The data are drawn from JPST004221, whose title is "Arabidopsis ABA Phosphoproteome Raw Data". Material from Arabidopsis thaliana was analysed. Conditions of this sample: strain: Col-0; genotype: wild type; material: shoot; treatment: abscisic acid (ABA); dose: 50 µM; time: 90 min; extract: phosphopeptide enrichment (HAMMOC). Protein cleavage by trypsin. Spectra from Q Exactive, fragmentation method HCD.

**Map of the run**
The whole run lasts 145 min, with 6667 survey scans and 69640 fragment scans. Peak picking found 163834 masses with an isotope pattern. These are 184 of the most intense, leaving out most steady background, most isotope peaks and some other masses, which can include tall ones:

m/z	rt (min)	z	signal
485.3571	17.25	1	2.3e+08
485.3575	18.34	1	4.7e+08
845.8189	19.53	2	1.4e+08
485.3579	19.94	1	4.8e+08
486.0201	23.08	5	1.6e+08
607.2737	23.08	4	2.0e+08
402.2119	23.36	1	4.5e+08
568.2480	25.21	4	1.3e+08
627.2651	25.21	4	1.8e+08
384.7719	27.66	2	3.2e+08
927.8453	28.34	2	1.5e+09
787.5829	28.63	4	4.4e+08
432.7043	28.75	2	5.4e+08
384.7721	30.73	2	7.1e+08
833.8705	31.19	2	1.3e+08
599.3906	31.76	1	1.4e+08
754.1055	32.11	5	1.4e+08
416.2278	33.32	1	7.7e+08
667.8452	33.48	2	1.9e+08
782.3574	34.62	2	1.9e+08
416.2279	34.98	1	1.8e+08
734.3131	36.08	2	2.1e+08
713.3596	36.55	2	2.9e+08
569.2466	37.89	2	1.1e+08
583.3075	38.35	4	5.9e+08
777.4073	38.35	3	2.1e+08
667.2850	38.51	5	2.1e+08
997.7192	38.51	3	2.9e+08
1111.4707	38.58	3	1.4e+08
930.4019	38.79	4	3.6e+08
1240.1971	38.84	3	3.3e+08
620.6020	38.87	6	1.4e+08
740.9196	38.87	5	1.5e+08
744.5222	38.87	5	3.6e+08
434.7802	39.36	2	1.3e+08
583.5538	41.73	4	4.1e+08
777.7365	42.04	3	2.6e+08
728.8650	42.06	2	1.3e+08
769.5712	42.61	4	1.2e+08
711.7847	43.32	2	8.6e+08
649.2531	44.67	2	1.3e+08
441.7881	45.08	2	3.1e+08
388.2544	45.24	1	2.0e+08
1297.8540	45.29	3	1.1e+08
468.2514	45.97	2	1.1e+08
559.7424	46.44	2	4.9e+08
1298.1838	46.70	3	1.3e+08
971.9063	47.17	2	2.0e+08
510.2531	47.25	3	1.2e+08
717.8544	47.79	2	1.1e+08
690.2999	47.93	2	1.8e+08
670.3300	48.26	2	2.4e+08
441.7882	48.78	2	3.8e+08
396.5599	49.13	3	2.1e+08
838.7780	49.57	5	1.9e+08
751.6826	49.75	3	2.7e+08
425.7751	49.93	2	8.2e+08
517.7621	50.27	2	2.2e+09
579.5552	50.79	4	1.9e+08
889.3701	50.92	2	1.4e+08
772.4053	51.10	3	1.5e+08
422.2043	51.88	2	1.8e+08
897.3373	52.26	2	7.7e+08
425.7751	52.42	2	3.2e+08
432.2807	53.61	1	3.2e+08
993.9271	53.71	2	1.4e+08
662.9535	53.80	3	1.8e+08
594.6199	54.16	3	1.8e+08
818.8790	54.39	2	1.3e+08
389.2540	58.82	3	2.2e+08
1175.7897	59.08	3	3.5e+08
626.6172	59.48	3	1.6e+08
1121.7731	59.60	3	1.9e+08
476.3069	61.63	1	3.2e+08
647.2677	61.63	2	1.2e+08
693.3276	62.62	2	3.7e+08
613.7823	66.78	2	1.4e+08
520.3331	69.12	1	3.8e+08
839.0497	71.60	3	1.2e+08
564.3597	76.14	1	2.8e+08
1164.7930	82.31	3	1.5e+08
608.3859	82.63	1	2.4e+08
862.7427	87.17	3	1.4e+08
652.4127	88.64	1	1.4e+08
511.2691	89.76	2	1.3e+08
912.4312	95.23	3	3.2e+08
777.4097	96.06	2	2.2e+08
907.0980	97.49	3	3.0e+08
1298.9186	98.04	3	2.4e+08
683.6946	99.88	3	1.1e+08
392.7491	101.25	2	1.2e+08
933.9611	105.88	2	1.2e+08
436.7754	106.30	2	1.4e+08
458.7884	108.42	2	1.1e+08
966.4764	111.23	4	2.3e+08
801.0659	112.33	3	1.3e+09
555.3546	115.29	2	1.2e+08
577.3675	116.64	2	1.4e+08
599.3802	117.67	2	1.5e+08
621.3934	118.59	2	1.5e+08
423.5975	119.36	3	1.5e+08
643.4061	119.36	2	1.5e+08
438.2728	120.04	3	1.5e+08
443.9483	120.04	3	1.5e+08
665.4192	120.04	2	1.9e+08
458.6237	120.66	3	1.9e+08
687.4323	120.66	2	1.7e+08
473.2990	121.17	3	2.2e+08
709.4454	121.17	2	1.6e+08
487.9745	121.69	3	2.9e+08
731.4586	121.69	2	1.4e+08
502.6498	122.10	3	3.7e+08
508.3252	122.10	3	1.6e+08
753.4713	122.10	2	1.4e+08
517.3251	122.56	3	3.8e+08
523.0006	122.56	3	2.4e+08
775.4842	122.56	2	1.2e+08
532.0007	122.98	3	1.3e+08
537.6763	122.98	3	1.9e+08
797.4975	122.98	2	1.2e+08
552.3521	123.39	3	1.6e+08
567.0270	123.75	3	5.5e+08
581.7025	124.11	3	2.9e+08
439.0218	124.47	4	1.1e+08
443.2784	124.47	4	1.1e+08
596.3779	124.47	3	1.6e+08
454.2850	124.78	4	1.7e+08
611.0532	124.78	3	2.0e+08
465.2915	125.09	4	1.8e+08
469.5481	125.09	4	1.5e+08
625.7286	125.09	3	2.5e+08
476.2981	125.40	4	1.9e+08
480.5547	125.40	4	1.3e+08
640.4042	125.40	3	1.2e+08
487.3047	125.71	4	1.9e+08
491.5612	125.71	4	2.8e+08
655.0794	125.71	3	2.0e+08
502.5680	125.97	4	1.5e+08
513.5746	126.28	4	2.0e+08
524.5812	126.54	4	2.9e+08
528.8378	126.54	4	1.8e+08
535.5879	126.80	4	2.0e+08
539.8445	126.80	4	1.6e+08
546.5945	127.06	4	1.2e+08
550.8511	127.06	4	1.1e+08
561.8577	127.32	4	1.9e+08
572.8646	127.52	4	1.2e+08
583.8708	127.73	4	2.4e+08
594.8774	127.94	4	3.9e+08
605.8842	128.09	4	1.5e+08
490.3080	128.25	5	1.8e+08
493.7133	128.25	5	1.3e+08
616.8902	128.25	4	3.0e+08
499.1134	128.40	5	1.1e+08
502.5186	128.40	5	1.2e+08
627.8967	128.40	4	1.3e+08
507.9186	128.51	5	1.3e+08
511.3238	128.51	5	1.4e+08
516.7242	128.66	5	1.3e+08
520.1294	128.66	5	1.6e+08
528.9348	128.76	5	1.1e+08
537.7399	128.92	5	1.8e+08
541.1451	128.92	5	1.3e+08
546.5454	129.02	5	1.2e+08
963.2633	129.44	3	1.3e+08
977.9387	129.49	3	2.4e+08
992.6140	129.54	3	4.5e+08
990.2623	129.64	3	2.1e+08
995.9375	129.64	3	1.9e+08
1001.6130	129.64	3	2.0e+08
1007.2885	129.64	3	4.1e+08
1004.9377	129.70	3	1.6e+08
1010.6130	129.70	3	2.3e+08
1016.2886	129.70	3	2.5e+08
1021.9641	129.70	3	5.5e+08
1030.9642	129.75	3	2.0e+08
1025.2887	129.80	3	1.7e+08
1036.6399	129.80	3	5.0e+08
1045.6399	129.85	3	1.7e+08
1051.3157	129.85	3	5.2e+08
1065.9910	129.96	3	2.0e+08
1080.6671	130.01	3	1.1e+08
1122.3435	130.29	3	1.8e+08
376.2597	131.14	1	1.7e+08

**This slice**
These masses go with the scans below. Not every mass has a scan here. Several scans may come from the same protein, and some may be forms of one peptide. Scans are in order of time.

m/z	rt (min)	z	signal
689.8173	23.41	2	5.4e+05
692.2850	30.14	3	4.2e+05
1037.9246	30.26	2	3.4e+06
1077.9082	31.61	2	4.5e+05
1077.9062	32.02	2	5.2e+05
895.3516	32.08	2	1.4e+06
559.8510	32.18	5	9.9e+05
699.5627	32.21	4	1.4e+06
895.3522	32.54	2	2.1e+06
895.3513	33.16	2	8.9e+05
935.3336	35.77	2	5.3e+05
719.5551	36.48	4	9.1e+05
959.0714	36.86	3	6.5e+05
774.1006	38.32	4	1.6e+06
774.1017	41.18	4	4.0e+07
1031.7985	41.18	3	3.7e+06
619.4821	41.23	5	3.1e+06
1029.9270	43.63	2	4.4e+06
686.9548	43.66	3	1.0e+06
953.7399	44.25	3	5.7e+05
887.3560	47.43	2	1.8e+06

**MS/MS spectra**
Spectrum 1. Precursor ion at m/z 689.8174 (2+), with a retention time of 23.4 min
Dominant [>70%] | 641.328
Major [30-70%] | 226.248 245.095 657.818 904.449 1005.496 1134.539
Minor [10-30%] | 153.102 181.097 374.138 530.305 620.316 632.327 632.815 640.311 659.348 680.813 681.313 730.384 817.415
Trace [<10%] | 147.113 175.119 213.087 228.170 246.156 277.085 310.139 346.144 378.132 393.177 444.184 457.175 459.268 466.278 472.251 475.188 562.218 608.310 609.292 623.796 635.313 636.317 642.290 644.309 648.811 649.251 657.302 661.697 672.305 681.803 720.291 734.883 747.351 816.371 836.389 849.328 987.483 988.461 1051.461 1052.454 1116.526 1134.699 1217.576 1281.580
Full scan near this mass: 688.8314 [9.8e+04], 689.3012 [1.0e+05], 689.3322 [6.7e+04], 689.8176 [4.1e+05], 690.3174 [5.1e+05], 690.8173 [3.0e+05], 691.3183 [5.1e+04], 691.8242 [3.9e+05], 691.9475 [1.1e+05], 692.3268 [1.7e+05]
Explained peaks: 175.119 is y1, 459.268 is y5, 530.305 is y6, 659.348 is y7, 730.384 is y8, 817.415 is y9, 904.449 is y10, 1005.496 is y11, 1134.539 is y12, 1281.580 is y13, 245.095 is b2, 374.138 is b3, 475.188 is b4, 562.218 is b5, 649.251 is b6, 720.291 is b7, 849.328 is b8, 987.483 is y11-H2O, 1116.526 is y12-H2O, 1217.576 is y13-CH4SO, 181.097 is b2-CH4SO, 310.139 is b3-CH4SO, 457.175 is b4-H2O, 346.144 is a3, 657.818 is parent-CH4SO++, 680.813 is parent-H2O++, 277.085 is int(M(+15.99)E), 378.132 is int(M(+15.99)ET), 681.313 is parent-H2O++ M+1
Putative IDs: {"PM(+15.99)ETSSAEAGGGIR": "99%"}
Protein: Zinc-finger homeodomain protein 1 (ZHD1, Q9FKP8)

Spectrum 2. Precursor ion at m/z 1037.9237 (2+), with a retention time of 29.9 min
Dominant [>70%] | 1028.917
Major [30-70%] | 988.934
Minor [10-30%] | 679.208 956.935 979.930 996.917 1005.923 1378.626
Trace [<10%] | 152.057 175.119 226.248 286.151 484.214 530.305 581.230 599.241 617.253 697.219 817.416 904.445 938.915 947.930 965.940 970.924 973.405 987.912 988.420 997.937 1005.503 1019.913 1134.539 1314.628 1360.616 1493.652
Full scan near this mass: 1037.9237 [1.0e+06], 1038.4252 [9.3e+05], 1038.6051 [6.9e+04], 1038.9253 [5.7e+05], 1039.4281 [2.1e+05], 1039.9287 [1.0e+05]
Relative to scan 1, the neutral mass is about 696.21 Da heavier. Recurring here: that scan's y1, y6, y9, y10, y11 and y12.
Explained peaks: 175.119 is y1, 530.305 is y6, 817.416 is y9, 904.445 is y10, 1005.503 is y11, 1134.539 is y12, 1378.626 is y14, 1493.652 is y15, 973.405 is y18++, 286.151 is b2, 697.219 is b5, 1314.628 is y14-CH4SO, 1360.616 is y14-H2O, 484.214 is b4-H3PO4, 599.241 is b5-H3PO4, 679.208 is b5-H2O, 988.934 is parent-H3PO4++, 1005.923 is parent-CH4SO++, 1028.917 is parent-H2O++
Putative IDs: {"ERS(+79.97)EDPM(+15.99)ETSSAEAGGGIR": "99%"}
Protein: Zinc-finger homeodomain protein 1 (ZHD1, Q9FKP8)

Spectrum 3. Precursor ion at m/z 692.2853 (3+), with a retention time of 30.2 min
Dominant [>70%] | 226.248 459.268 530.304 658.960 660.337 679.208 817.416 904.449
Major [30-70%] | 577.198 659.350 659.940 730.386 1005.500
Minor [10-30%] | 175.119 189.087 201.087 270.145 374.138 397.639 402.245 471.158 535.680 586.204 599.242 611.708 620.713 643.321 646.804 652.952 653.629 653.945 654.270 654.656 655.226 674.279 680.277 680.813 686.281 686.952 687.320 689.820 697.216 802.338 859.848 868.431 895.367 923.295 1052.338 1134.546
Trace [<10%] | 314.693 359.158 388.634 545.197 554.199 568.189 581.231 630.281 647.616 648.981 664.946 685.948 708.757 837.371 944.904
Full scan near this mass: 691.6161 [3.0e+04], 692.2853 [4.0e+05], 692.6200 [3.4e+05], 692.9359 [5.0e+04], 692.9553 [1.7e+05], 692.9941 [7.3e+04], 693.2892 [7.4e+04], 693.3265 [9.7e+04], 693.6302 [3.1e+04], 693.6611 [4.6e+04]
Same neutral mass as scan 2, at another charge and at about the same time. Shared peaks include that scan's b5, y1, y6, y9, y10, y11 and y12.
Explained peaks: 175.119 is y1, 402.245 is y4, 459.268 is y5, 530.304 is y6, 659.350 is y7, 730.386 is y8, 817.416 is y9, 904.449 is y10, 1005.500 is y11, 1134.546 is y12, 689.820 is y14++, 697.216 is b5, 397.639 is b6++, 471.158 is b7++, 535.680 is b8++, 586.204 is b9++, 708.757 is b12++, 680.813 is y14-H2O++, 599.242 is b5-H3PO4, 679.208 is b5-H2O, 388.634 is b6-H2O++, 923.295 is b7-H2O, 1052.338 is b8-H2O, 577.198 is b9-H2O++, 620.713 is b10-H2O++, 686.281 is parent-H2O+++, 189.087 is int(TS), 201.087 is int(AE), 359.158 is int(SAEA), 374.138 is int(PM(+15.99)E)
Putative IDs: {"ERS(+79.97)EDPM(+15.99)ETSSAEAGGGIR": "99%"}
Protein: Zinc-finger homeodomain protein 1 (ZHD1, Q9FKP8)

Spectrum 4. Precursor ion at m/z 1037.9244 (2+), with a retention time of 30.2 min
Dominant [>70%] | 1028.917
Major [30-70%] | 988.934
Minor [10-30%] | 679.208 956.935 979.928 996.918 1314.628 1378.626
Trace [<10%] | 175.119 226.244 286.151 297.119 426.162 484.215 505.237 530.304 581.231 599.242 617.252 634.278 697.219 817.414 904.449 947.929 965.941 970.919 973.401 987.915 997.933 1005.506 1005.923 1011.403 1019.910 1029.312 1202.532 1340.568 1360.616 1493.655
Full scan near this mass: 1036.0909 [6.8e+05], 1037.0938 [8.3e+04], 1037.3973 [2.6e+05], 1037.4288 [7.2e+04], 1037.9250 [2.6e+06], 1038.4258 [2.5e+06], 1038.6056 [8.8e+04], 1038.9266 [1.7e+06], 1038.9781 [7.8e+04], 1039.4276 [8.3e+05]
The same neutral mass as scan 3, in a different charge state and at about the same time. The peaks in common include scan 3's b5, y1, y6, y9 and y10.
Explained peaks: 175.119 is y1, 530.304 is y6, 817.414 is y9, 904.449 is y10, 1378.626 is y14, 1493.655 is y15, 973.401 is y18++, 286.151 is b2, 697.219 is b5, 1314.628 is y14-CH4SO, 1360.616 is y14-H2O, 484.215 is b4-H3PO4, 599.242 is b5-H3PO4, 679.208 is b5-H2O, 988.934 is parent-H3PO4++, 1005.923 is parent-CH4SO++, 1028.917 is parent-H2O++
Putative IDs: {"ERS(+79.97)EDPM(+15.99)ETSSAEAGGGIR": "99%"}
Protein: Zinc-finger homeodomain protein 1 (ZHD1, Q9FKP8)

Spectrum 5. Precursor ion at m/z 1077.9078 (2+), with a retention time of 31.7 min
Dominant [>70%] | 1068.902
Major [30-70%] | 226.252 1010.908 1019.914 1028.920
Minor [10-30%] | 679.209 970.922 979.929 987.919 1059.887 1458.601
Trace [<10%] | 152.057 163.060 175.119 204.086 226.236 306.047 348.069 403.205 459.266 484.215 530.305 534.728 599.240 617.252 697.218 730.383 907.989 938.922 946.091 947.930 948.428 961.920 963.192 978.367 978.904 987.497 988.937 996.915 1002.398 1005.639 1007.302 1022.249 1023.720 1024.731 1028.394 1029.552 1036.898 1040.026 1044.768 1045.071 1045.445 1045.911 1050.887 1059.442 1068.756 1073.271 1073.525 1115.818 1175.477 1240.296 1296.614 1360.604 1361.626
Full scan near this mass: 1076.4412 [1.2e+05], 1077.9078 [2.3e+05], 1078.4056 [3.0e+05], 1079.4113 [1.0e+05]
Explained peaks: 175.119 is y1, 459.266 is y5, 530.305 is y6, 730.383 is y8, 1458.601 is y14, 697.218 is b5, 1360.604 is y14-H3PO4, 484.215 is b4-H3PO4, 599.240 is b5-H3PO4, 679.209 is b5-H2O, 1028.920 is parent-H3PO4++, 1045.911 is parent-CH4SO++, 1068.902 is parent-H2O++
Putative IDs: {"ERS(+79.97)EDPM(+15.99)ETSS(+79.97)AEAGGGIR": "40%", "ERS(+79.97)EDPM(+15.99)ETS(+79.97)SAEAGGGIR": "30%", "ERS(+79.97)EDPM(+15.99)ET(+79.97)SSAEAGGGIR": "15%"}
Too few site-determining ions to place the modification firmly.
Protein: Zinc-finger homeodomain protein 1 (ZHD1, Q9FKP8)

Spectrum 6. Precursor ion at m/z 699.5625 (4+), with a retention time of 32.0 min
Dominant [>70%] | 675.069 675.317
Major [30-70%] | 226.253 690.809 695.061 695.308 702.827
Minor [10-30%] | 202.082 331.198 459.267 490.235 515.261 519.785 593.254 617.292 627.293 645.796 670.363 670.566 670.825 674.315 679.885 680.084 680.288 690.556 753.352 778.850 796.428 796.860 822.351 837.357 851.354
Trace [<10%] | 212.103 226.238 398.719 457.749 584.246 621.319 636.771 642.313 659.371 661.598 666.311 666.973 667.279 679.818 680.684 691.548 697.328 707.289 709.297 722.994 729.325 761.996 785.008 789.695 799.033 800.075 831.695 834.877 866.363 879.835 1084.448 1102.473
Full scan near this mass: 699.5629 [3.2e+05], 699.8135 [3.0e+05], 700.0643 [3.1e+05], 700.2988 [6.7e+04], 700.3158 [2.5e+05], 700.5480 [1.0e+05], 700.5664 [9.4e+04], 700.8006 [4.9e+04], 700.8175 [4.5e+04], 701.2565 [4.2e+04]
Explained peaks: 490.235 is y6, 627.293 is y7, 617.292 is y13++, 645.796 is y14++, 674.315 is y15++, 702.827 is y16++, 753.352 is y17++, 796.860 is y18++, 1102.473 is b11, 642.313 is y15-CH4SO++, 670.825 is y16-CH4SO++, 1084.448 is b11-H2O, 593.254 is b12-H2O++, 636.771 is b13-H2O++, 695.061 is parent-H2O++++, 695.308 is parent-NH3++++, 202.082 is int(GGS)
Putative IDs: {"ASTESHETTGTTSTGGGGGFM(+15.99)VVHGGGGSR": "90%"}
Protein: Zinc-finger homeodomain protein 1 (ZHD1, Q9FKP8)

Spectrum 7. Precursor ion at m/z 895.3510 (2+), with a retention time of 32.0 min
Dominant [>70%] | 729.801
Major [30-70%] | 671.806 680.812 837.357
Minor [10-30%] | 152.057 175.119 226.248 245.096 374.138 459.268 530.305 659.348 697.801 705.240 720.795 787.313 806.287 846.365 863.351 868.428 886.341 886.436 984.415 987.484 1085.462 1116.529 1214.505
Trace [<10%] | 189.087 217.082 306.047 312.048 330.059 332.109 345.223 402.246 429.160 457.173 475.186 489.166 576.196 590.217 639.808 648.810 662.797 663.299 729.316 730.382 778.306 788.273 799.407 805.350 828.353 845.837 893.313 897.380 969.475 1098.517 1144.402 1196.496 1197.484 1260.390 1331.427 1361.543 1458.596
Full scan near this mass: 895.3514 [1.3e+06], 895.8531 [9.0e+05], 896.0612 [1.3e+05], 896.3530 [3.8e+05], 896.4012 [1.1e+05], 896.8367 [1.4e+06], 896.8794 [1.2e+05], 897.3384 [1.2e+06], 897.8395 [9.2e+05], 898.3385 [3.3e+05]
Against scan 3, the neutral mass is about 285.15 Da lighter. Recurring here: scan 3's y1, y4, y5, y6, y7 and y8.
Explained peaks: 175.119 is y1, 345.223 is y3, 402.246 is y4, 459.268 is y5, 530.305 is y6, 659.348 is y7, 730.382 is y8, 897.380 is y9, 984.415 is y10, 1085.462 is y11, 1214.505 is y12, 1361.543 is y13, 1458.596 is y14, 729.801 is y14++, 787.313 is y15++, 217.082 is b2, 332.109 is b3, 429.160 is b4, 576.196 is b5, 705.240 is b6, 806.287 is b7, 893.313 is b8, 1260.390 is b11, 1331.427 is b12, 799.407 is y9-H3PO4, 886.436 is y10-H3PO4, 987.484 is y11-H3PO4, 1116.529 is y12-H3PO4, 1196.496 is y12-H2O, 1197.484 is y12-NH3, 680.812 is y14-H3PO4++, 697.801 is y14-CH4SO++, 720.795 is y14-H2O++, 778.306 is y15-H2O++, 788.273 is b7-H2O, 189.087 is a2, 846.365 is parent-H3PO4++, 863.351 is parent-CH4SO++, 886.341 is parent-H2O++, 245.096 is int(PM(+15.99)), 374.138 is int(PM(+15.99)E), 475.186 is int(PM(+15.99)ET), 489.166 is int(EDPM(+15.99))
Putative IDs: {"SEDPM(+15.99)ETSS(+79.97)AEAGGGIR": "99%"}
Protein: Zinc-finger homeodomain protein 1 (ZHD1, Q9FKP8)

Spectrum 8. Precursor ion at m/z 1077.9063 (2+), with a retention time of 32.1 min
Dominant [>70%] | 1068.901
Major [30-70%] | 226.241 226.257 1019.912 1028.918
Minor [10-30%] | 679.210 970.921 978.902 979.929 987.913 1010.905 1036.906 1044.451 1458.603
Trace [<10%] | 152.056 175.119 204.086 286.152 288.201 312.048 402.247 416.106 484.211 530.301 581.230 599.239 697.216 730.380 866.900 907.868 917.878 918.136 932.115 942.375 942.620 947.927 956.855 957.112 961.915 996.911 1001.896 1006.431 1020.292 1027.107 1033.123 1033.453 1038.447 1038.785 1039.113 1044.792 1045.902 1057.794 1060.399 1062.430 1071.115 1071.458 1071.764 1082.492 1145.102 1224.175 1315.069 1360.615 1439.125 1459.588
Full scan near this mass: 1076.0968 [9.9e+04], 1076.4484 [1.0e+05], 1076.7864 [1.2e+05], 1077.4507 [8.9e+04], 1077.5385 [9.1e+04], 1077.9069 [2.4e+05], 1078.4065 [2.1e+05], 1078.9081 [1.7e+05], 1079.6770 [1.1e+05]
Explained peaks: 175.119 is y1, 288.201 is y2, 402.247 is y4, 530.301 is y6, 730.380 is y8, 1458.603 is y14, 286.152 is b2, 697.216 is b5, 1360.615 is y14-H3PO4, 484.211 is b4-H3PO4, 599.239 is b5-H3PO4, 679.210 is b5-H2O, 1028.918 is parent-H3PO4++, 1045.902 is parent-CH4SO++, 1068.901 is parent-H2O++
Putative IDs: {"ERS(+79.97)EDPM(+15.99)ETSS(+79.97)AEAGGGIR": "45%", "ERS(+79.97)EDPM(+15.99)ETS(+79.97)SAEAGGGIR": "25%", "ERS(+79.97)EDPM(+15.99)ET(+79.97)SSAEAGGGIR": "15%"}
Too few site-determining ions to place the modification firmly.
Protein: Zinc-finger homeodomain protein 1 (ZHD1, Q9FKP8)

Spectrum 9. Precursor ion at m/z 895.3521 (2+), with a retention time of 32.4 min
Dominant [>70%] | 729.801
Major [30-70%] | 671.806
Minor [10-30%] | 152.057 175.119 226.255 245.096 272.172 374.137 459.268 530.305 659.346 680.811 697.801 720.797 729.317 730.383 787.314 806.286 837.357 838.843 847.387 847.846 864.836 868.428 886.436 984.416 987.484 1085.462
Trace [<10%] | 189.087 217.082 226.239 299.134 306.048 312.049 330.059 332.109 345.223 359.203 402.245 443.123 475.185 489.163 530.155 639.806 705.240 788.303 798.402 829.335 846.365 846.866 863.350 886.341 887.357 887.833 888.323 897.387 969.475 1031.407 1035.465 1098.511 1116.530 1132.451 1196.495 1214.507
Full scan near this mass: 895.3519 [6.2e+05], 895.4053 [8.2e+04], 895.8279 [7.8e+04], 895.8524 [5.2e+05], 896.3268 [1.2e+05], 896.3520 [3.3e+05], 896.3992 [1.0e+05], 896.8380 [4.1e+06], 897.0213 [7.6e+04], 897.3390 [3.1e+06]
Same precursor as scan 7 and at about the same time. Recurring here: scan 7's y7, y8, y9, y10, y11, y12, y14++ and y15++.
Explained peaks: 175.119 is y1, 345.223 is y3, 402.245 is y4, 459.268 is y5, 530.305 is y6, 659.346 is y7, 730.383 is y8, 897.387 is y9, 984.416 is y10, 1085.462 is y11, 1214.507 is y12, 729.801 is y14++, 787.314 is y15++, 217.082 is b2, 332.109 is b3, 705.240 is b6, 806.286 is b7, 886.436 is y10-H3PO4, 987.484 is y11-H3PO4, 1116.530 is y12-H3PO4, 1196.495 is y12-H2O, 680.811 is y14-H3PO4++, 697.801 is y14-CH4SO++, 720.797 is y14-H2O++, 189.087 is a2, 846.365 is parent-H3PO4++, 863.350 is parent-CH4SO++, 886.341 is parent-H2O++, 245.096 is int(PM(+15.99)), 374.137 is int(PM(+15.99)E), 475.185 is int(PM(+15.99)ET), 489.163 is int(EDPM(+15.99)), 846.866 is parent-H3PO4++ M+1
Putative IDs: {"SEDPM(+15.99)ETSS(+79.97)AEAGGGIR": "85%", "SEDPM(+15.99)ETS(+79.97)SAEAGGGIR": "10%"}
Too few site-determining ions to place the modification firmly.
Protein: Zinc-finger homeodomain protein 1 (ZHD1, Q9FKP8)

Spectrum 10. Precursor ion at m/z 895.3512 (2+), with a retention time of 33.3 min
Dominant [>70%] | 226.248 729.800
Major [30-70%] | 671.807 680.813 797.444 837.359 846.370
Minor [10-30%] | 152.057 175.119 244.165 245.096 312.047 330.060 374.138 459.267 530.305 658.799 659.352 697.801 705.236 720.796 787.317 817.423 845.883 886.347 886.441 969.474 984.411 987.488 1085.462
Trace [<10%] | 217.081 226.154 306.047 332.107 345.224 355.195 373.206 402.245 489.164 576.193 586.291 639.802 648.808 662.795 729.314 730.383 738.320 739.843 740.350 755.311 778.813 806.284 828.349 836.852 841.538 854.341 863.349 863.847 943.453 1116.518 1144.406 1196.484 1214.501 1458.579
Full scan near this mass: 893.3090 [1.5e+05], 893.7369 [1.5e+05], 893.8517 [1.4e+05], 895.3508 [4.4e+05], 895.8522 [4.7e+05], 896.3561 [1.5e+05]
Same precursor as scan 7. A modification may sit on another residue here, which would move the fragments between the two sites. The peaks in common include that scan's y7, y8, y10, y11, y12, y14, y14++ and y15++.
Explained peaks: 175.119 is y1, 345.224 is y3, 402.245 is y4, 459.267 is y5, 530.305 is y6, 659.352 is y7, 730.383 is y8, 817.423 is y9, 984.411 is y10, 1085.462 is y11, 1214.501 is y12, 1458.579 is y14, 729.800 is y14++, 787.317 is y15++, 217.081 is b2, 332.107 is b3, 576.193 is b5, 705.236 is b6, 806.284 is b7, 886.441 is y10-H3PO4, 987.488 is y11-H3PO4, 1116.518 is y12-H3PO4, 1196.484 is y12-H2O, 680.813 is y14-H3PO4++, 697.801 is y14-CH4SO++, 720.796 is y14-H2O++, 738.320 is y15-H3PO4++, 755.311 is y15-CH4SO++, 846.370 is parent-H3PO4++, 863.349 is parent-CH4SO++, 886.347 is parent-H2O++, 245.096 is int(PM(+15.99)), 374.138 is int(PM(+15.99)E), 489.164 is int(EDPM(+15.99)), 863.847 is parent-CH4SO++ M+1
Putative IDs: {"SEDPM(+15.99)ETS(+79.97)SAEAGGGIR": "85%", "SEDPM(+15.99)ETSS(+79.97)AEAGGGIR": "10%"}
Too few site-determining ions to place the modification firmly.
Protein: Zinc-finger homeodomain protein 1 (ZHD1, Q9FKP8)

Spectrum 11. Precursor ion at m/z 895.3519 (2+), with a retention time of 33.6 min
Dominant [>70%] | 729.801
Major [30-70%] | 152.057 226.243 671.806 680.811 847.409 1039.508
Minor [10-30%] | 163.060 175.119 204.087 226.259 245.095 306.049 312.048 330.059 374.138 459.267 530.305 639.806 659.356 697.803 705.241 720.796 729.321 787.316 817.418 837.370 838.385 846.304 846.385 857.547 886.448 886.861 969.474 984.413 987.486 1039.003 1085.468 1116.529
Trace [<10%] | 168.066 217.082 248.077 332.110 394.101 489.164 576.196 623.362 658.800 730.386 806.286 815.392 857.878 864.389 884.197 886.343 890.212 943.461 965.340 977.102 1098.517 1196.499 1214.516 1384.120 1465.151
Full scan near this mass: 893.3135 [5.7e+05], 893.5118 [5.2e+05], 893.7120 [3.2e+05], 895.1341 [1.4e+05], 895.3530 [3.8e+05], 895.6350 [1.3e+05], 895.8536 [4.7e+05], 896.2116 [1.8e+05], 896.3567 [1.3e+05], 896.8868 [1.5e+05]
Same precursor as scan 9. A modification may sit on another residue here, which would move the fragments between the two sites. Shared peaks include that scan's y6, y7, y8, y10, y11, y12, y14++ and y15++.
Explained peaks: 175.119 is y1, 459.267 is y5, 530.305 is y6, 659.356 is y7, 730.386 is y8, 817.418 is y9, 984.413 is y10, 1085.468 is y11, 1214.516 is y12, 729.801 is y14++, 787.316 is y15++, 217.082 is b2, 332.110 is b3, 576.196 is b5, 705.241 is b6, 806.286 is b7, 886.448 is y10-H3PO4, 987.486 is y11-H3PO4, 1116.529 is y12-H3PO4, 1196.499 is y12-H2O, 680.811 is y14-H3PO4++, 697.803 is y14-CH4SO++, 720.796 is y14-H2O++, 886.343 is parent-H2O++, 245.095 is int(PM(+15.99)), 374.138 is int(PM(+15.99)E), 489.164 is int(EDPM(+15.99))
Putative IDs: {"SEDPM(+15.99)ETS(+79.97)SAEAGGGIR": "95%"}
Protein: Zinc-finger homeodomain protein 1 (ZHD1, Q9FKP8)

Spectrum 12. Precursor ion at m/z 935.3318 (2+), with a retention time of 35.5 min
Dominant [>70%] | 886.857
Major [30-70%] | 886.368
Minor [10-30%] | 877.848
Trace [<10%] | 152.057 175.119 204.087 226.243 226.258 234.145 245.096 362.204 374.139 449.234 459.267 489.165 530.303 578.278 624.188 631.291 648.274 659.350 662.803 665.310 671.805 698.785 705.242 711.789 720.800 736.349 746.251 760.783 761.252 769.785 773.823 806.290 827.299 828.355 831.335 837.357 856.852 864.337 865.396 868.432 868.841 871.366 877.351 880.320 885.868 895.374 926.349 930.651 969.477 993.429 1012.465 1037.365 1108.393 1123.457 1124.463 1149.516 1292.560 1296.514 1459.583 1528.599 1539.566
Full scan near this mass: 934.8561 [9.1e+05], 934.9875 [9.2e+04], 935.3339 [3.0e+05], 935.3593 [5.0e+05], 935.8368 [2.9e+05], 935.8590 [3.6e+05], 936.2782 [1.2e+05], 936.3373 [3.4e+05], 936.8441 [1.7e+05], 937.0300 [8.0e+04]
Relative to scan 9, the neutral mass is about 79.96 Da heavier. Shared peaks include that scan's b6, b7, y1, y5, y6 and y7. Moved by the same mass, divided by the ion's charge: scan 9's y14++ to 769.785, y15++ to 827.299.
Explained peaks: 175.119 is y1, 459.267 is y5, 530.303 is y6, 659.350 is y7, 769.785 is y14++, 827.299 is y15++, 705.242 is b6, 806.290 is b7, 720.800 is y14-H3PO4++, 760.783 is y14-H2O++
Putative IDs: {"SEDPM(+15.99)ETS(+79.97)S(+79.97)AEAGGGIR": "75%", "SEDPM(+15.99)ET(+79.97)SS(+79.97)AEAGGGIR": "5%", "SEDPM(+15.99)ET(+79.97)S(+79.97)SAEAGGGIR": "5%"}
Too few site-determining ions to place the modification firmly.
Protein: Zinc-finger homeodomain protein 1 (ZHD1, Q9FKP8)

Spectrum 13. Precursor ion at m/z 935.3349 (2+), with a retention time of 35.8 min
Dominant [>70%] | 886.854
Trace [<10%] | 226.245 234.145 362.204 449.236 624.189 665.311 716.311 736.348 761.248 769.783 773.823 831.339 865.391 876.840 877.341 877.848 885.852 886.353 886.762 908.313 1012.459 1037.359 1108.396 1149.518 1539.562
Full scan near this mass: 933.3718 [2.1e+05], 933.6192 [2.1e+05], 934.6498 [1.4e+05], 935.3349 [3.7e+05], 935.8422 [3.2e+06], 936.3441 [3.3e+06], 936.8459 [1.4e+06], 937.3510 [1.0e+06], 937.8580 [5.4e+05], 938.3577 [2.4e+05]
Explained peaks: 769.783 is y14++, 886.353 is parent-H3PO4++
Putative IDs: {"SEDPM(+15.99)ETS(+79.97)S(+79.97)AEAGGGIR": "20%", "S(+79.97)EDPM(+15.99)ETSS(+79.97)AEAGGGIR": "10%", "SEDPM(+15.99)ET(+79.97)SS(+79.97)AEAGGGIR": "10%", "S(+79.97)EDPM(+15.99)ETS(+79.97)SAEAGGGIR": "10%"}
Too few site-determining ions to place the modification firmly.
Protein: Zinc-finger homeodomain protein 1 (ZHD1, Q9FKP8), if the peptide is right

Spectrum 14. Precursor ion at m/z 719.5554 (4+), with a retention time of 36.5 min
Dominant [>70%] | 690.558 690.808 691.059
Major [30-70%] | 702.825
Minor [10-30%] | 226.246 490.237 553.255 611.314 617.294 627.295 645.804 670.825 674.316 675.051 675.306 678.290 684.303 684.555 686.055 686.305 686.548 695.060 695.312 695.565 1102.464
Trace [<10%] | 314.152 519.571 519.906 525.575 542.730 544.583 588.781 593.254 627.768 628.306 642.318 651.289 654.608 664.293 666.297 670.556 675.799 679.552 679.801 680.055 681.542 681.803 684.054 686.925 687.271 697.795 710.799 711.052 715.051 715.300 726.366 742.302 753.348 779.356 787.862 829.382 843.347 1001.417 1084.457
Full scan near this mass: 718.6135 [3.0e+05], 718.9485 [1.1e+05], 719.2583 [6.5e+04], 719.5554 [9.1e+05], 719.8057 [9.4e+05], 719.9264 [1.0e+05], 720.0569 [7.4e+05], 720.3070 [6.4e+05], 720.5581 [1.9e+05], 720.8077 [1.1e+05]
Explained peaks: 490.237 is y6, 627.295 is y7, 314.152 is y7++, 726.366 is y8, 588.781 is y12++, 617.294 is y13++, 645.804 is y14++, 674.316 is y15++, 702.825 is y16++, 753.348 is y17++, 678.290 is y22+++, 742.302 is b7, 843.347 is b8, 1001.417 is b10, 1102.464 is b11, 642.318 is y15-CH4SO++, 670.825 is y16-CH4SO++, 787.862 is y18-H3PO4++, 1084.457 is b11-H2O, 542.730 is b11-H2O++, 593.254 is b12-H2O++, 695.060 is parent-H3PO4++++, 715.051 is parent-H2O++++, 715.300 is parent-NH3++++, 695.312 is parent-H3PO4++++ M+1, 695.565 is parent-H3PO4++++ M+2
Putative IDs: {"ASTESHETTGTTS(+79.97)TGGGGGFM(+15.99)VVHGGGGSR": "40%", "ASTESHETTGTT(+79.97)STGGGGGFM(+15.99)VVHGGGGSR": "20%", "ASTESHETTGT(+79.97)TSTGGGGGFM(+15.99)VVHGGGGSR": "20%"}
Too few site-determining ions to place the modification firmly.
Protein: Zinc-finger homeodomain protein 1 (ZHD1, Q9FKP8), if the peptide is right

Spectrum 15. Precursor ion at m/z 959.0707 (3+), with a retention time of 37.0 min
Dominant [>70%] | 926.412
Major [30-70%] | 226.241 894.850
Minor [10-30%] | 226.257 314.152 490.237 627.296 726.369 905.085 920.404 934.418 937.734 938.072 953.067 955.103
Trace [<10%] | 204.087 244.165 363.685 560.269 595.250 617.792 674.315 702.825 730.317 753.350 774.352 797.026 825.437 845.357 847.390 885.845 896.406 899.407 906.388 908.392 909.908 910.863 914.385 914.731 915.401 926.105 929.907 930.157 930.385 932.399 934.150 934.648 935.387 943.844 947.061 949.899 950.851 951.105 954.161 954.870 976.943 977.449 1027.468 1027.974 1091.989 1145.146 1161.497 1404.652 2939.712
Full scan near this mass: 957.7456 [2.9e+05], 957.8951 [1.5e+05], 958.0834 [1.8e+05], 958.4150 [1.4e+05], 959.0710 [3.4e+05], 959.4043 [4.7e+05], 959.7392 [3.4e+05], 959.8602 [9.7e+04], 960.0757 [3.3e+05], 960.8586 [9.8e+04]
Explained peaks: 490.237 is y6, 627.296 is y7, 314.152 is y7++, 726.369 is y8, 363.685 is y8++, 825.437 is y9, 560.269 is y11++, 674.315 is y15++, 1404.652 is y16, 702.825 is y16++, 753.350 is y17++, 847.390 is y19++, 926.412 is y21++, 976.943 is y22++, 1027.468 is y23++, 1091.989 is y24++, 935.387 is y29+++, 595.250 is b6-H3PO4, 937.734 is parent-CH4SO+++, 953.067 is parent-H2O+++, 938.072 is parent-CH4SO+++ M+1, 977.449 is y22++ M+1, 1027.974 is y23++ M+1
Putative IDs: {"AS(+79.97)TESHETTGTTSTGGGGGFM(+15.99)VVHGGGGSR": "35%", "ASTES(+79.97)HETTGTTSTGGGGGFM(+15.99)VVHGGGGSR": "35%", "AST(+79.97)ESHETTGTTSTGGGGGFM(+15.99)VVHGGGGSR": "15%"}
Too few site-determining ions to place the modification firmly.
Protein: Zinc-finger homeodomain protein 1 (ZHD1, Q9FKP8)

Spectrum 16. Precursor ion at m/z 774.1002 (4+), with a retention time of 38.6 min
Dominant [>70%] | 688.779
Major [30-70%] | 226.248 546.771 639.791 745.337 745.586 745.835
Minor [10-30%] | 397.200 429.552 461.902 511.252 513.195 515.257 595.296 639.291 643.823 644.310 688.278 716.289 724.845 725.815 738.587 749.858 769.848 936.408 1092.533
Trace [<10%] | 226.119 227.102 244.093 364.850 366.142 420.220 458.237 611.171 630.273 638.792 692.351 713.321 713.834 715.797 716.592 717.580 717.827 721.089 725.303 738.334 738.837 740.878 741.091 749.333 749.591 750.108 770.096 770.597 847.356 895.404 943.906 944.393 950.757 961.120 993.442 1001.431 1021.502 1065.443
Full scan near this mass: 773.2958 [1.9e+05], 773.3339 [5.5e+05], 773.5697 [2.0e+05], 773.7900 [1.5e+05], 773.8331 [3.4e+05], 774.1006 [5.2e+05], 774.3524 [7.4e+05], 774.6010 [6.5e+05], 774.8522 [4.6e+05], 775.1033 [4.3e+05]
Explained peaks: 1001.431 is y17++, 1021.502 is b9, 511.252 is b9++, 1092.533 is b10, 546.771 is b10++, 364.850 is b10+++, 595.296 is b11++, 397.200 is b11+++, 643.823 is b12++, 429.552 is b12+++, 692.351 is b13++, 461.902 is b13+++, 740.878 is b14++, 950.757 is b25+++, 993.442 is b26+++, 226.119 is y2-H2O, 227.102 is y2-NH3, 944.393 is y16-NH3++, 769.848 is parent-NH3++++, 770.096 is parent-NH3++++ M+1
Putative IDs: {"SPSPLHHHQAPPPPPPQSS(+79.97)FHHEQDQP": "55%", "SPSPLHHHQAPPPPPPQS(+79.97)SFHHEQDQP": "35%"}
Too few site-determining ions to place the modification firmly.
Protein: Zinc-finger homeodomain protein 1 (ZHD1, Q9FKP8)

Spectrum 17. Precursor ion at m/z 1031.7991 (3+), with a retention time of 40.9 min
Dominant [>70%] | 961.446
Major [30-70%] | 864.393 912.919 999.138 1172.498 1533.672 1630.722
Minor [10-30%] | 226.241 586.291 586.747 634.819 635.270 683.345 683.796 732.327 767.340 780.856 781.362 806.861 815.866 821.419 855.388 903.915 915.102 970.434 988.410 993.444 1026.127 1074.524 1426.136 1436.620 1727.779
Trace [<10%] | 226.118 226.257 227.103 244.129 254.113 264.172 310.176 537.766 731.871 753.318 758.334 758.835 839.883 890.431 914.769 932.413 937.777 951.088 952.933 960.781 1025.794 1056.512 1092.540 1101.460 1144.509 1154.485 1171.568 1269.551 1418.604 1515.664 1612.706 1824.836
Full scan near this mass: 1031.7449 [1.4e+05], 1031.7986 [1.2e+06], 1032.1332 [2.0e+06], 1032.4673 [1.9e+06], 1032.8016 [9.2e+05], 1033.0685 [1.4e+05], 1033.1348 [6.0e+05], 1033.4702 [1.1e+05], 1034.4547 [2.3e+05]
Explained peaks: 244.129 is y2, 753.318 is y6, 1436.620 is y12, 1533.672 is y13, 767.340 is y13++, 1630.722 is y14, 815.866 is y14++, 1727.779 is y15, 864.393 is y15++, 1824.836 is y16, 912.919 is y16++, 961.446 is y17++, 914.769 is y24+++, 970.434 is y25+++, 1101.460 is b9, 1172.498 is b10, 1269.551 is b11, 732.327 is b13++, 780.856 is b14++, 226.118 is y2-H2O, 227.103 is y2-NH3, 1418.604 is y12-H2O, 1515.664 is y13-H2O, 758.334 is y13-H2O++, 1612.706 is y14-H2O, 806.861 is y14-H2O++, 855.388 is y15-H2O++, 903.915 is y16-H2O++, 952.933 is y17-NH3++, 254.113 is b3-H3PO4, 1074.524 is b10-H3PO4, 1154.485 is b10-H2O, 537.766 is b10-H3PO4++, 1171.568 is b11-H3PO4, 586.291 is b11-H3PO4++, 634.819 is b12-H3PO4++, 683.345 is b13-H3PO4++, 731.871 is b14-H3PO4++, 1144.509 is a10, 999.138 is parent-H3PO4+++, 1025.794 is parent-H2O+++, 1026.127 is parent-NH3+++, 758.835 is y13-H2O++ M+1, 781.362 is b14++ M+1, 915.102 is y24+++ M+1
Putative IDs: {"SPS(+79.97)PLHHHQAPPPPPPQSSFHHEQDQP": "55%", "S(+79.97)PSPLHHHQAPPPPPPQSSFHHEQDQP": "35%"}
Too few site-determining ions to place the modification firmly.
Protein: Zinc-finger homeodomain protein 1 (ZHD1, Q9FKP8)

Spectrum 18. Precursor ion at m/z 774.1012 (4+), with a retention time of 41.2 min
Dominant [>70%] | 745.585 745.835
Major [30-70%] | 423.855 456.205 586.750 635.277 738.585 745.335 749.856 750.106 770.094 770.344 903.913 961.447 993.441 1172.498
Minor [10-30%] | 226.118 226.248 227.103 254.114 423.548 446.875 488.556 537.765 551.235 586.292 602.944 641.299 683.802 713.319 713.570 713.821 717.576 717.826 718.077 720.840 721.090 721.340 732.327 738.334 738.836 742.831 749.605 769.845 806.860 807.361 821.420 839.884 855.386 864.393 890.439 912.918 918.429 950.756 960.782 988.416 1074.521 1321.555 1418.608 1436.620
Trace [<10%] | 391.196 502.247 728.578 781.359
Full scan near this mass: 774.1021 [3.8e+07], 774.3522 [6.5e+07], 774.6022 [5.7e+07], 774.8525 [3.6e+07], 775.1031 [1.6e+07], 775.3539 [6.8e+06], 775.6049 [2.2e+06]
Explained peaks: 1436.620 is y12, 864.393 is y15++, 912.918 is y16++, 961.447 is y17++, 641.299 is y17+++, 551.235 is b9++, 1172.498 is b10, 586.750 is b10++, 635.277 is b11++, 423.855 is b11+++, 683.802 is b12++, 456.205 is b12+++, 732.327 is b13++, 488.556 is b13+++, 950.756 is b25+++, 993.441 is b26+++, 226.118 is y2-H2O, 227.103 is y2-NH3, 1321.555 is y11-H2O, 1418.608 is y12-H2O, 806.860 is y14-H2O++, 807.361 is y14-NH3++, 855.386 is y15-H2O++, 903.913 is y16-H2O++, 254.114 is b3-H3PO4, 502.247 is b9-H3PO4++, 1074.521 is b10-H3PO4, 537.765 is b10-H3PO4++, 586.292 is b11-H3PO4++, 749.605 is parent-H3PO4++++, 769.845 is parent-NH3++++, 749.856 is parent-H3PO4++++ M+1, 750.106 is parent-H3PO4++++ M+2, 770.094 is parent-NH3++++ M+1, 770.344 is parent-NH3++++ M+2
Putative IDs: {"SPS(+79.97)PLHHHQAPPPPPPQSSFHHEQDQP": "65%", "S(+79.97)PSPLHHHQAPPPPPPQSSFHHEQDQP": "25%"}
Too few site-determining ions to place the modification firmly.
Protein: Zinc-finger homeodomain protein 1 (ZHD1, Q9FKP8)

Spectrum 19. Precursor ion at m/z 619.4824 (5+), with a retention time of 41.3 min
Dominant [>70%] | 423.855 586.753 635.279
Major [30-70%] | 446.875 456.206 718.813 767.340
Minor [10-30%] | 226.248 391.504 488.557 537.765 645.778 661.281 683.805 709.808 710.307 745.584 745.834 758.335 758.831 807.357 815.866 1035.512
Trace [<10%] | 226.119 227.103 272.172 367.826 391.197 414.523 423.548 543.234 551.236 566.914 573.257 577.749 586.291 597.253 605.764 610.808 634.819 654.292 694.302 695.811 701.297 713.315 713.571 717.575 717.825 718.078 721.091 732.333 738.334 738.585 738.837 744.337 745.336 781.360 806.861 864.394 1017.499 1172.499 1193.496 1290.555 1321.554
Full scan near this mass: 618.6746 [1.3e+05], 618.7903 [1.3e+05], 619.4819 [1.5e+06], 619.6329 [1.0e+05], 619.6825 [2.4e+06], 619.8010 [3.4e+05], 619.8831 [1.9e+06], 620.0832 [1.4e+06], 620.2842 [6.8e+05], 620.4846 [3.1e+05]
Explained peaks: 718.813 is y12++, 767.340 is y13++, 815.866 is y14++, 864.394 is y15++, 551.236 is b9++, 367.826 is b9+++, 1172.499 is b10, 586.753 is b10++, 391.504 is b10+++, 635.279 is b11++, 423.855 is b11+++, 683.805 is b12++, 456.206 is b12+++, 732.333 is b13++, 488.557 is b13+++, 226.119 is y2-H2O, 227.103 is y2-NH3, 1193.496 is y10-H2O, 597.253 is y10-H2O++, 1321.554 is y11-H2O, 661.281 is y11-H2O++, 709.808 is y12-H2O++, 758.335 is y13-H2O++, 758.831 is y13-NH3++, 806.861 is y14-H2O++, 807.357 is y14-NH3++, 537.765 is b10-H3PO4++, 577.749 is b10-H2O++, 586.291 is b11-H3PO4++, 634.819 is b12-H3PO4++, 710.307 is y12-H2O++ M+1
Putative IDs: {"SPS(+79.97)PLHHHQAPPPPPPQSSFHHEQDQP": "60%", "S(+79.97)PSPLHHHQAPPPPPPQSSFHHEQDQP": "30%"}
Too few site-determining ions to place the modification firmly.
Protein: Zinc-finger homeodomain protein 1 (ZHD1, Q9FKP8)

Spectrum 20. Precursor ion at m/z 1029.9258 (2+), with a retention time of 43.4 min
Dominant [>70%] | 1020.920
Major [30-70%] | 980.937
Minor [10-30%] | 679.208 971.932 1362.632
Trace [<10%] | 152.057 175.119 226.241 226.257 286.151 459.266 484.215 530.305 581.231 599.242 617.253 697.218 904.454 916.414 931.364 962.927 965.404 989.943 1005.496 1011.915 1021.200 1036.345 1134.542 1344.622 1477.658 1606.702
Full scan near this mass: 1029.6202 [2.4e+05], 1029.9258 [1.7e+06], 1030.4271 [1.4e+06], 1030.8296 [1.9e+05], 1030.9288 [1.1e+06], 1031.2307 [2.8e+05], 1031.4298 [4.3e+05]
Compared with scan 2, the neutral mass is about 16.00 Da lighter. Shared peaks include that scan's b2, b5, y1, y6, y10, y11 and y12. Moved by the same mass, divided by the ion's charge: that scan's y14 to 1362.632, y15 to 1477.658, y18++ to 965.404.
Explained peaks: 175.119 is y1, 459.266 is y5, 530.305 is y6, 904.454 is y10, 1005.496 is y11, 1134.542 is y12, 1362.632 is y14, 1477.658 is y15, 1606.702 is y16, 965.404 is y18++, 286.151 is b2, 697.218 is b5, 1344.622 is y14-H2O, 916.414 is y18-H3PO4++, 484.215 is b4-H3PO4, 599.242 is b5-H3PO4, 679.208 is b5-H2O, 1036.345 is b8-H2O, 980.937 is parent-H3PO4++, 1020.920 is parent-H2O++
Putative IDs: {"ERS(+79.97)EDPMETSSAEAGGGIR": "99%"}
Protein: Zinc-finger homeodomain protein 1 (ZHD1, Q9FKP8)

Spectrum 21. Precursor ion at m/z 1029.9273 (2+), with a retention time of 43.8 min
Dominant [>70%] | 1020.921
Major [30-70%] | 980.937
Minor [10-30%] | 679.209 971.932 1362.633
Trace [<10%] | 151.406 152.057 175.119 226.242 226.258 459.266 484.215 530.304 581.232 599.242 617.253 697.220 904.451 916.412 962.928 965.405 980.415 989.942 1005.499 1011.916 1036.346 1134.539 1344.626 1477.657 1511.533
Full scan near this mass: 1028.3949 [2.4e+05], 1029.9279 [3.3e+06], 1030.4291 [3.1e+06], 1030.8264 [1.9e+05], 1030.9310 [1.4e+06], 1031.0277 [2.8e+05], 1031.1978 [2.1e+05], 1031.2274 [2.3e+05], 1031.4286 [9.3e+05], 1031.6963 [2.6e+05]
The same precursor as scan 20 and at about the same time. Recurring here: scan 20's y5, y6, y10, y11, y12, y14, y15 and y18++.
Explained peaks: 175.119 is y1, 459.266 is y5, 530.304 is y6, 904.451 is y10, 1005.499 is y11, 1134.539 is y12, 1362.633 is y14, 1477.657 is y15, 965.405 is y18++, 697.220 is b5, 1344.626 is y14-H2O, 916.412 is y18-H3PO4++, 484.215 is b4-H3PO4, 599.242 is b5-H3PO4, 679.209 is b5-H2O, 1036.346 is b8-H2O, 1511.533 is b13-H2O, 980.937 is parent-H3PO4++, 1020.921 is parent-H2O++
Putative IDs: {"ERS(+79.97)EDPMETSSAEAGGGIR": "99%"}
Protein: Zinc-finger homeodomain protein 1 (ZHD1, Q9FKP8)

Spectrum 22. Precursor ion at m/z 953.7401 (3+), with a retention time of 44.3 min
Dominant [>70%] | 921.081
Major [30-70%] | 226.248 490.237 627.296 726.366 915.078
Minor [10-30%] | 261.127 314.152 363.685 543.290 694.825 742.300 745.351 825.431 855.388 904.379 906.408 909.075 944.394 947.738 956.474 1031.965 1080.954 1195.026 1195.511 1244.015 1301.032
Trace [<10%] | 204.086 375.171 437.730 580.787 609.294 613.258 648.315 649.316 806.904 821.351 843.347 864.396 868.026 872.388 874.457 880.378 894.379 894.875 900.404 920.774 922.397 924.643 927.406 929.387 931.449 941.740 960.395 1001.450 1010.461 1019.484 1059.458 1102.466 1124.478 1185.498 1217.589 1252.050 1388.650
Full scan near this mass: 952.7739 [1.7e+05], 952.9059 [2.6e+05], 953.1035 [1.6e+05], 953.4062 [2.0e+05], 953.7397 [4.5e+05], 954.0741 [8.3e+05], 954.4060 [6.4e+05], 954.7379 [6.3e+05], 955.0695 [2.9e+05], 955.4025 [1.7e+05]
Against scan 6, this peptide measures about 63.98 Da heavier. Recurring here: that scan's b11, y6 and y7.
Explained peaks: 490.237 is y6, 627.296 is y7, 314.152 is y7++, 726.366 is y8, 363.685 is y8++, 825.431 is y9, 956.474 is y10, 580.787 is y12++, 1217.589 is y13, 609.294 is y13++, 1388.650 is y16, 694.825 is y16++, 745.351 is y17++, 1059.458 is y23++, 613.258 is b6, 742.300 is b7, 843.347 is b8, 944.394 is b9, 1102.466 is b11, 1185.498 is b24++, 1010.461 is y23-H3PO4++, 921.081 is parent-H3PO4+++, 947.738 is parent-H2O+++
Putative IDs: {"ASTESHETTGTTS(+79.97)TGGGGGFMVVHGGGGSR": "50%", "ASTESHETTGTT(+79.97)STGGGGGFMVVHGGGGSR": "30%"}
Too few site-determining ions to place the modification firmly.
Protein: Zinc-finger homeodomain protein 1 (ZHD1, Q9FKP8), if the peptide is right

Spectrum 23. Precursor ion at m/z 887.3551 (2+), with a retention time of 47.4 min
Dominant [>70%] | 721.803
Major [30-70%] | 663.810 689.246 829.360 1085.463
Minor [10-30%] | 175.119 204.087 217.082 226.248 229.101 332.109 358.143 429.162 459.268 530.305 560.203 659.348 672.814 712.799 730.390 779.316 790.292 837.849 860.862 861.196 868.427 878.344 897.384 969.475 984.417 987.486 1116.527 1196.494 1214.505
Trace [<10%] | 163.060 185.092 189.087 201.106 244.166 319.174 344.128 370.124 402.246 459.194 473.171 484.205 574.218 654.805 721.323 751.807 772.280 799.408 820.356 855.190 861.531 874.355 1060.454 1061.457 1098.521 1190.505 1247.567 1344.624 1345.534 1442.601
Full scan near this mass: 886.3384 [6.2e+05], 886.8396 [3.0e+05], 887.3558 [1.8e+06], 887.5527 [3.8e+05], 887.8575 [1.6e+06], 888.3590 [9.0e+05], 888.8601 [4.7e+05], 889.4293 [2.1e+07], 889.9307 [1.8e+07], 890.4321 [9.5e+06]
Against scan 7, this peptide measures about 15.99 Da lighter. Recurring here: scan 7's y5, y6, y7, y8, y9, y10, y11 and y12. Shifted by that mass, divided by the ion's charge: scan 7's b5 to 560.203, b6 to 689.246, b7 to 790.292, y14 to 1442.601, y14++ to 721.803.
Explained peaks: 175.119 is y1, 402.246 is y4, 459.268 is y5, 530.305 is y6, 659.348 is y7, 730.390 is y8, 897.384 is y9, 984.417 is y10, 1085.463 is y11, 1214.505 is y12, 1442.601 is y14, 721.803 is y14++, 779.316 is y15++, 217.082 is b2, 332.109 is b3, 429.162 is b4, 560.203 is b5, 689.246 is b6, 790.292 is b7, 799.408 is y9-H3PO4, 987.486 is y11-H3PO4, 1116.527 is y12-H3PO4, 1196.494 is y12-H2O, 1247.567 is y13-H3PO4, 1344.624 is y14-H3PO4, 672.814 is y14-H3PO4++, 712.799 is y14-H2O++, 772.280 is b7-H2O, 189.087 is a2, 878.344 is parent-H2O++, 201.106 is int(PM-CO), 229.101 is int(PM), 344.128 is int(DPM), 358.143 is int(PME), 459.194 is int(PMET), 473.171 is int(EDPM)
Putative IDs: {"SEDPMETSS(+79.97)AEAGGGIR": "98%"}
Protein: Zinc-finger homeodomain protein 1 (ZHD1, Q9FKP8)

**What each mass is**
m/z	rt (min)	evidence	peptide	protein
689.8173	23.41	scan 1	PM(+15.99)ETSSAEAGGGIR	ZHD1
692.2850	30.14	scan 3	ERS(+79.97)EDPM(+15.99)ETSSAEAGGGIR	ZHD1
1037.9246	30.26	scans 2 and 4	ERS(+79.97)EDPM(+15.99)ETSSAEAGGGIR	ZHD1
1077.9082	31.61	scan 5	ERS(+79.97)EDPM(+15.99)ETSS(+79.97)AEAGGGIR (site uncertain)	ZHD1
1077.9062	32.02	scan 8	ERS(+79.97)EDPM(+15.99)ETSS(+79.97)AEAGGGIR (site uncertain)	ZHD1
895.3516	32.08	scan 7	SEDPM(+15.99)ETSS(+79.97)AEAGGGIR	ZHD1
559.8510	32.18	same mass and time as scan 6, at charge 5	ASTESHETTGTTSTGGGGGFM(+15.99)VVHGGGGSR	ZHD1
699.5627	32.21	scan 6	ASTESHETTGTTSTGGGGGFM(+15.99)VVHGGGGSR	ZHD1
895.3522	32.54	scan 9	SEDPM(+15.99)ETSS(+79.97)AEAGGGIR (site uncertain)	ZHD1
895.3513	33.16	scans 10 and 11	SEDPM(+15.99)ETS(+79.97)SAEAGGGIR	ZHD1
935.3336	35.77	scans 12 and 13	SEDPM(+15.99)ETS(+79.97)S(+79.97)AEAGGGIR (site uncertain)	ZHD1
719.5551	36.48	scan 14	ASTESHETTGTTS(+79.97)TGGGGGFM(+15.99)VVHGGGGSR (only a guess)	ZHD1, if the peptide is right
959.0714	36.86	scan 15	AS(+79.97)TESHETTGTTSTGGGGGFM(+15.99)VVHGGGGSR (site uncertain)	ZHD1
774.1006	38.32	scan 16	SPSPLHHHQAPPPPPPQSS(+79.97)FHHEQDQP (site uncertain)	ZHD1
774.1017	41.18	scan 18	SPS(+79.97)PLHHHQAPPPPPPQSSFHHEQDQP (site uncertain)	ZHD1
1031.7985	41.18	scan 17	SPS(+79.97)PLHHHQAPPPPPPQSSFHHEQDQP (site uncertain)	ZHD1
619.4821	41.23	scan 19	SPS(+79.97)PLHHHQAPPPPPPQSSFHHEQDQP (site uncertain)	ZHD1
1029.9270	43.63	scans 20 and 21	ERS(+79.97)EDPMETSSAEAGGGIR	ZHD1
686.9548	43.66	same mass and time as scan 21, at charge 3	ERS(+79.97)EDPMETSSAEAGGGIR	ZHD1
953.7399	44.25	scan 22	ASTESHETTGTTS(+79.97)TGGGGGFMVVHGGGGSR (uncertain)	ZHD1, if the peptide is right
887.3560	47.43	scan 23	SEDPMETSS(+79.97)AEAGGGIR	ZHD1

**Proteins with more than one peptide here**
- Scans 1, 2, 3, 4, 5, 6, 7, 8, 9, 10, 11, 12, 15, 16, 17, 18, 19, 20, 21 and 23: 5 peptides of Zinc-finger homeodomain protein 1 (ZHD1, Q9FKP8). These scans cover residues 43-72, 173-191 and 253-279 of its 279 residues. Scans 13, 14 and 22 may belong here too.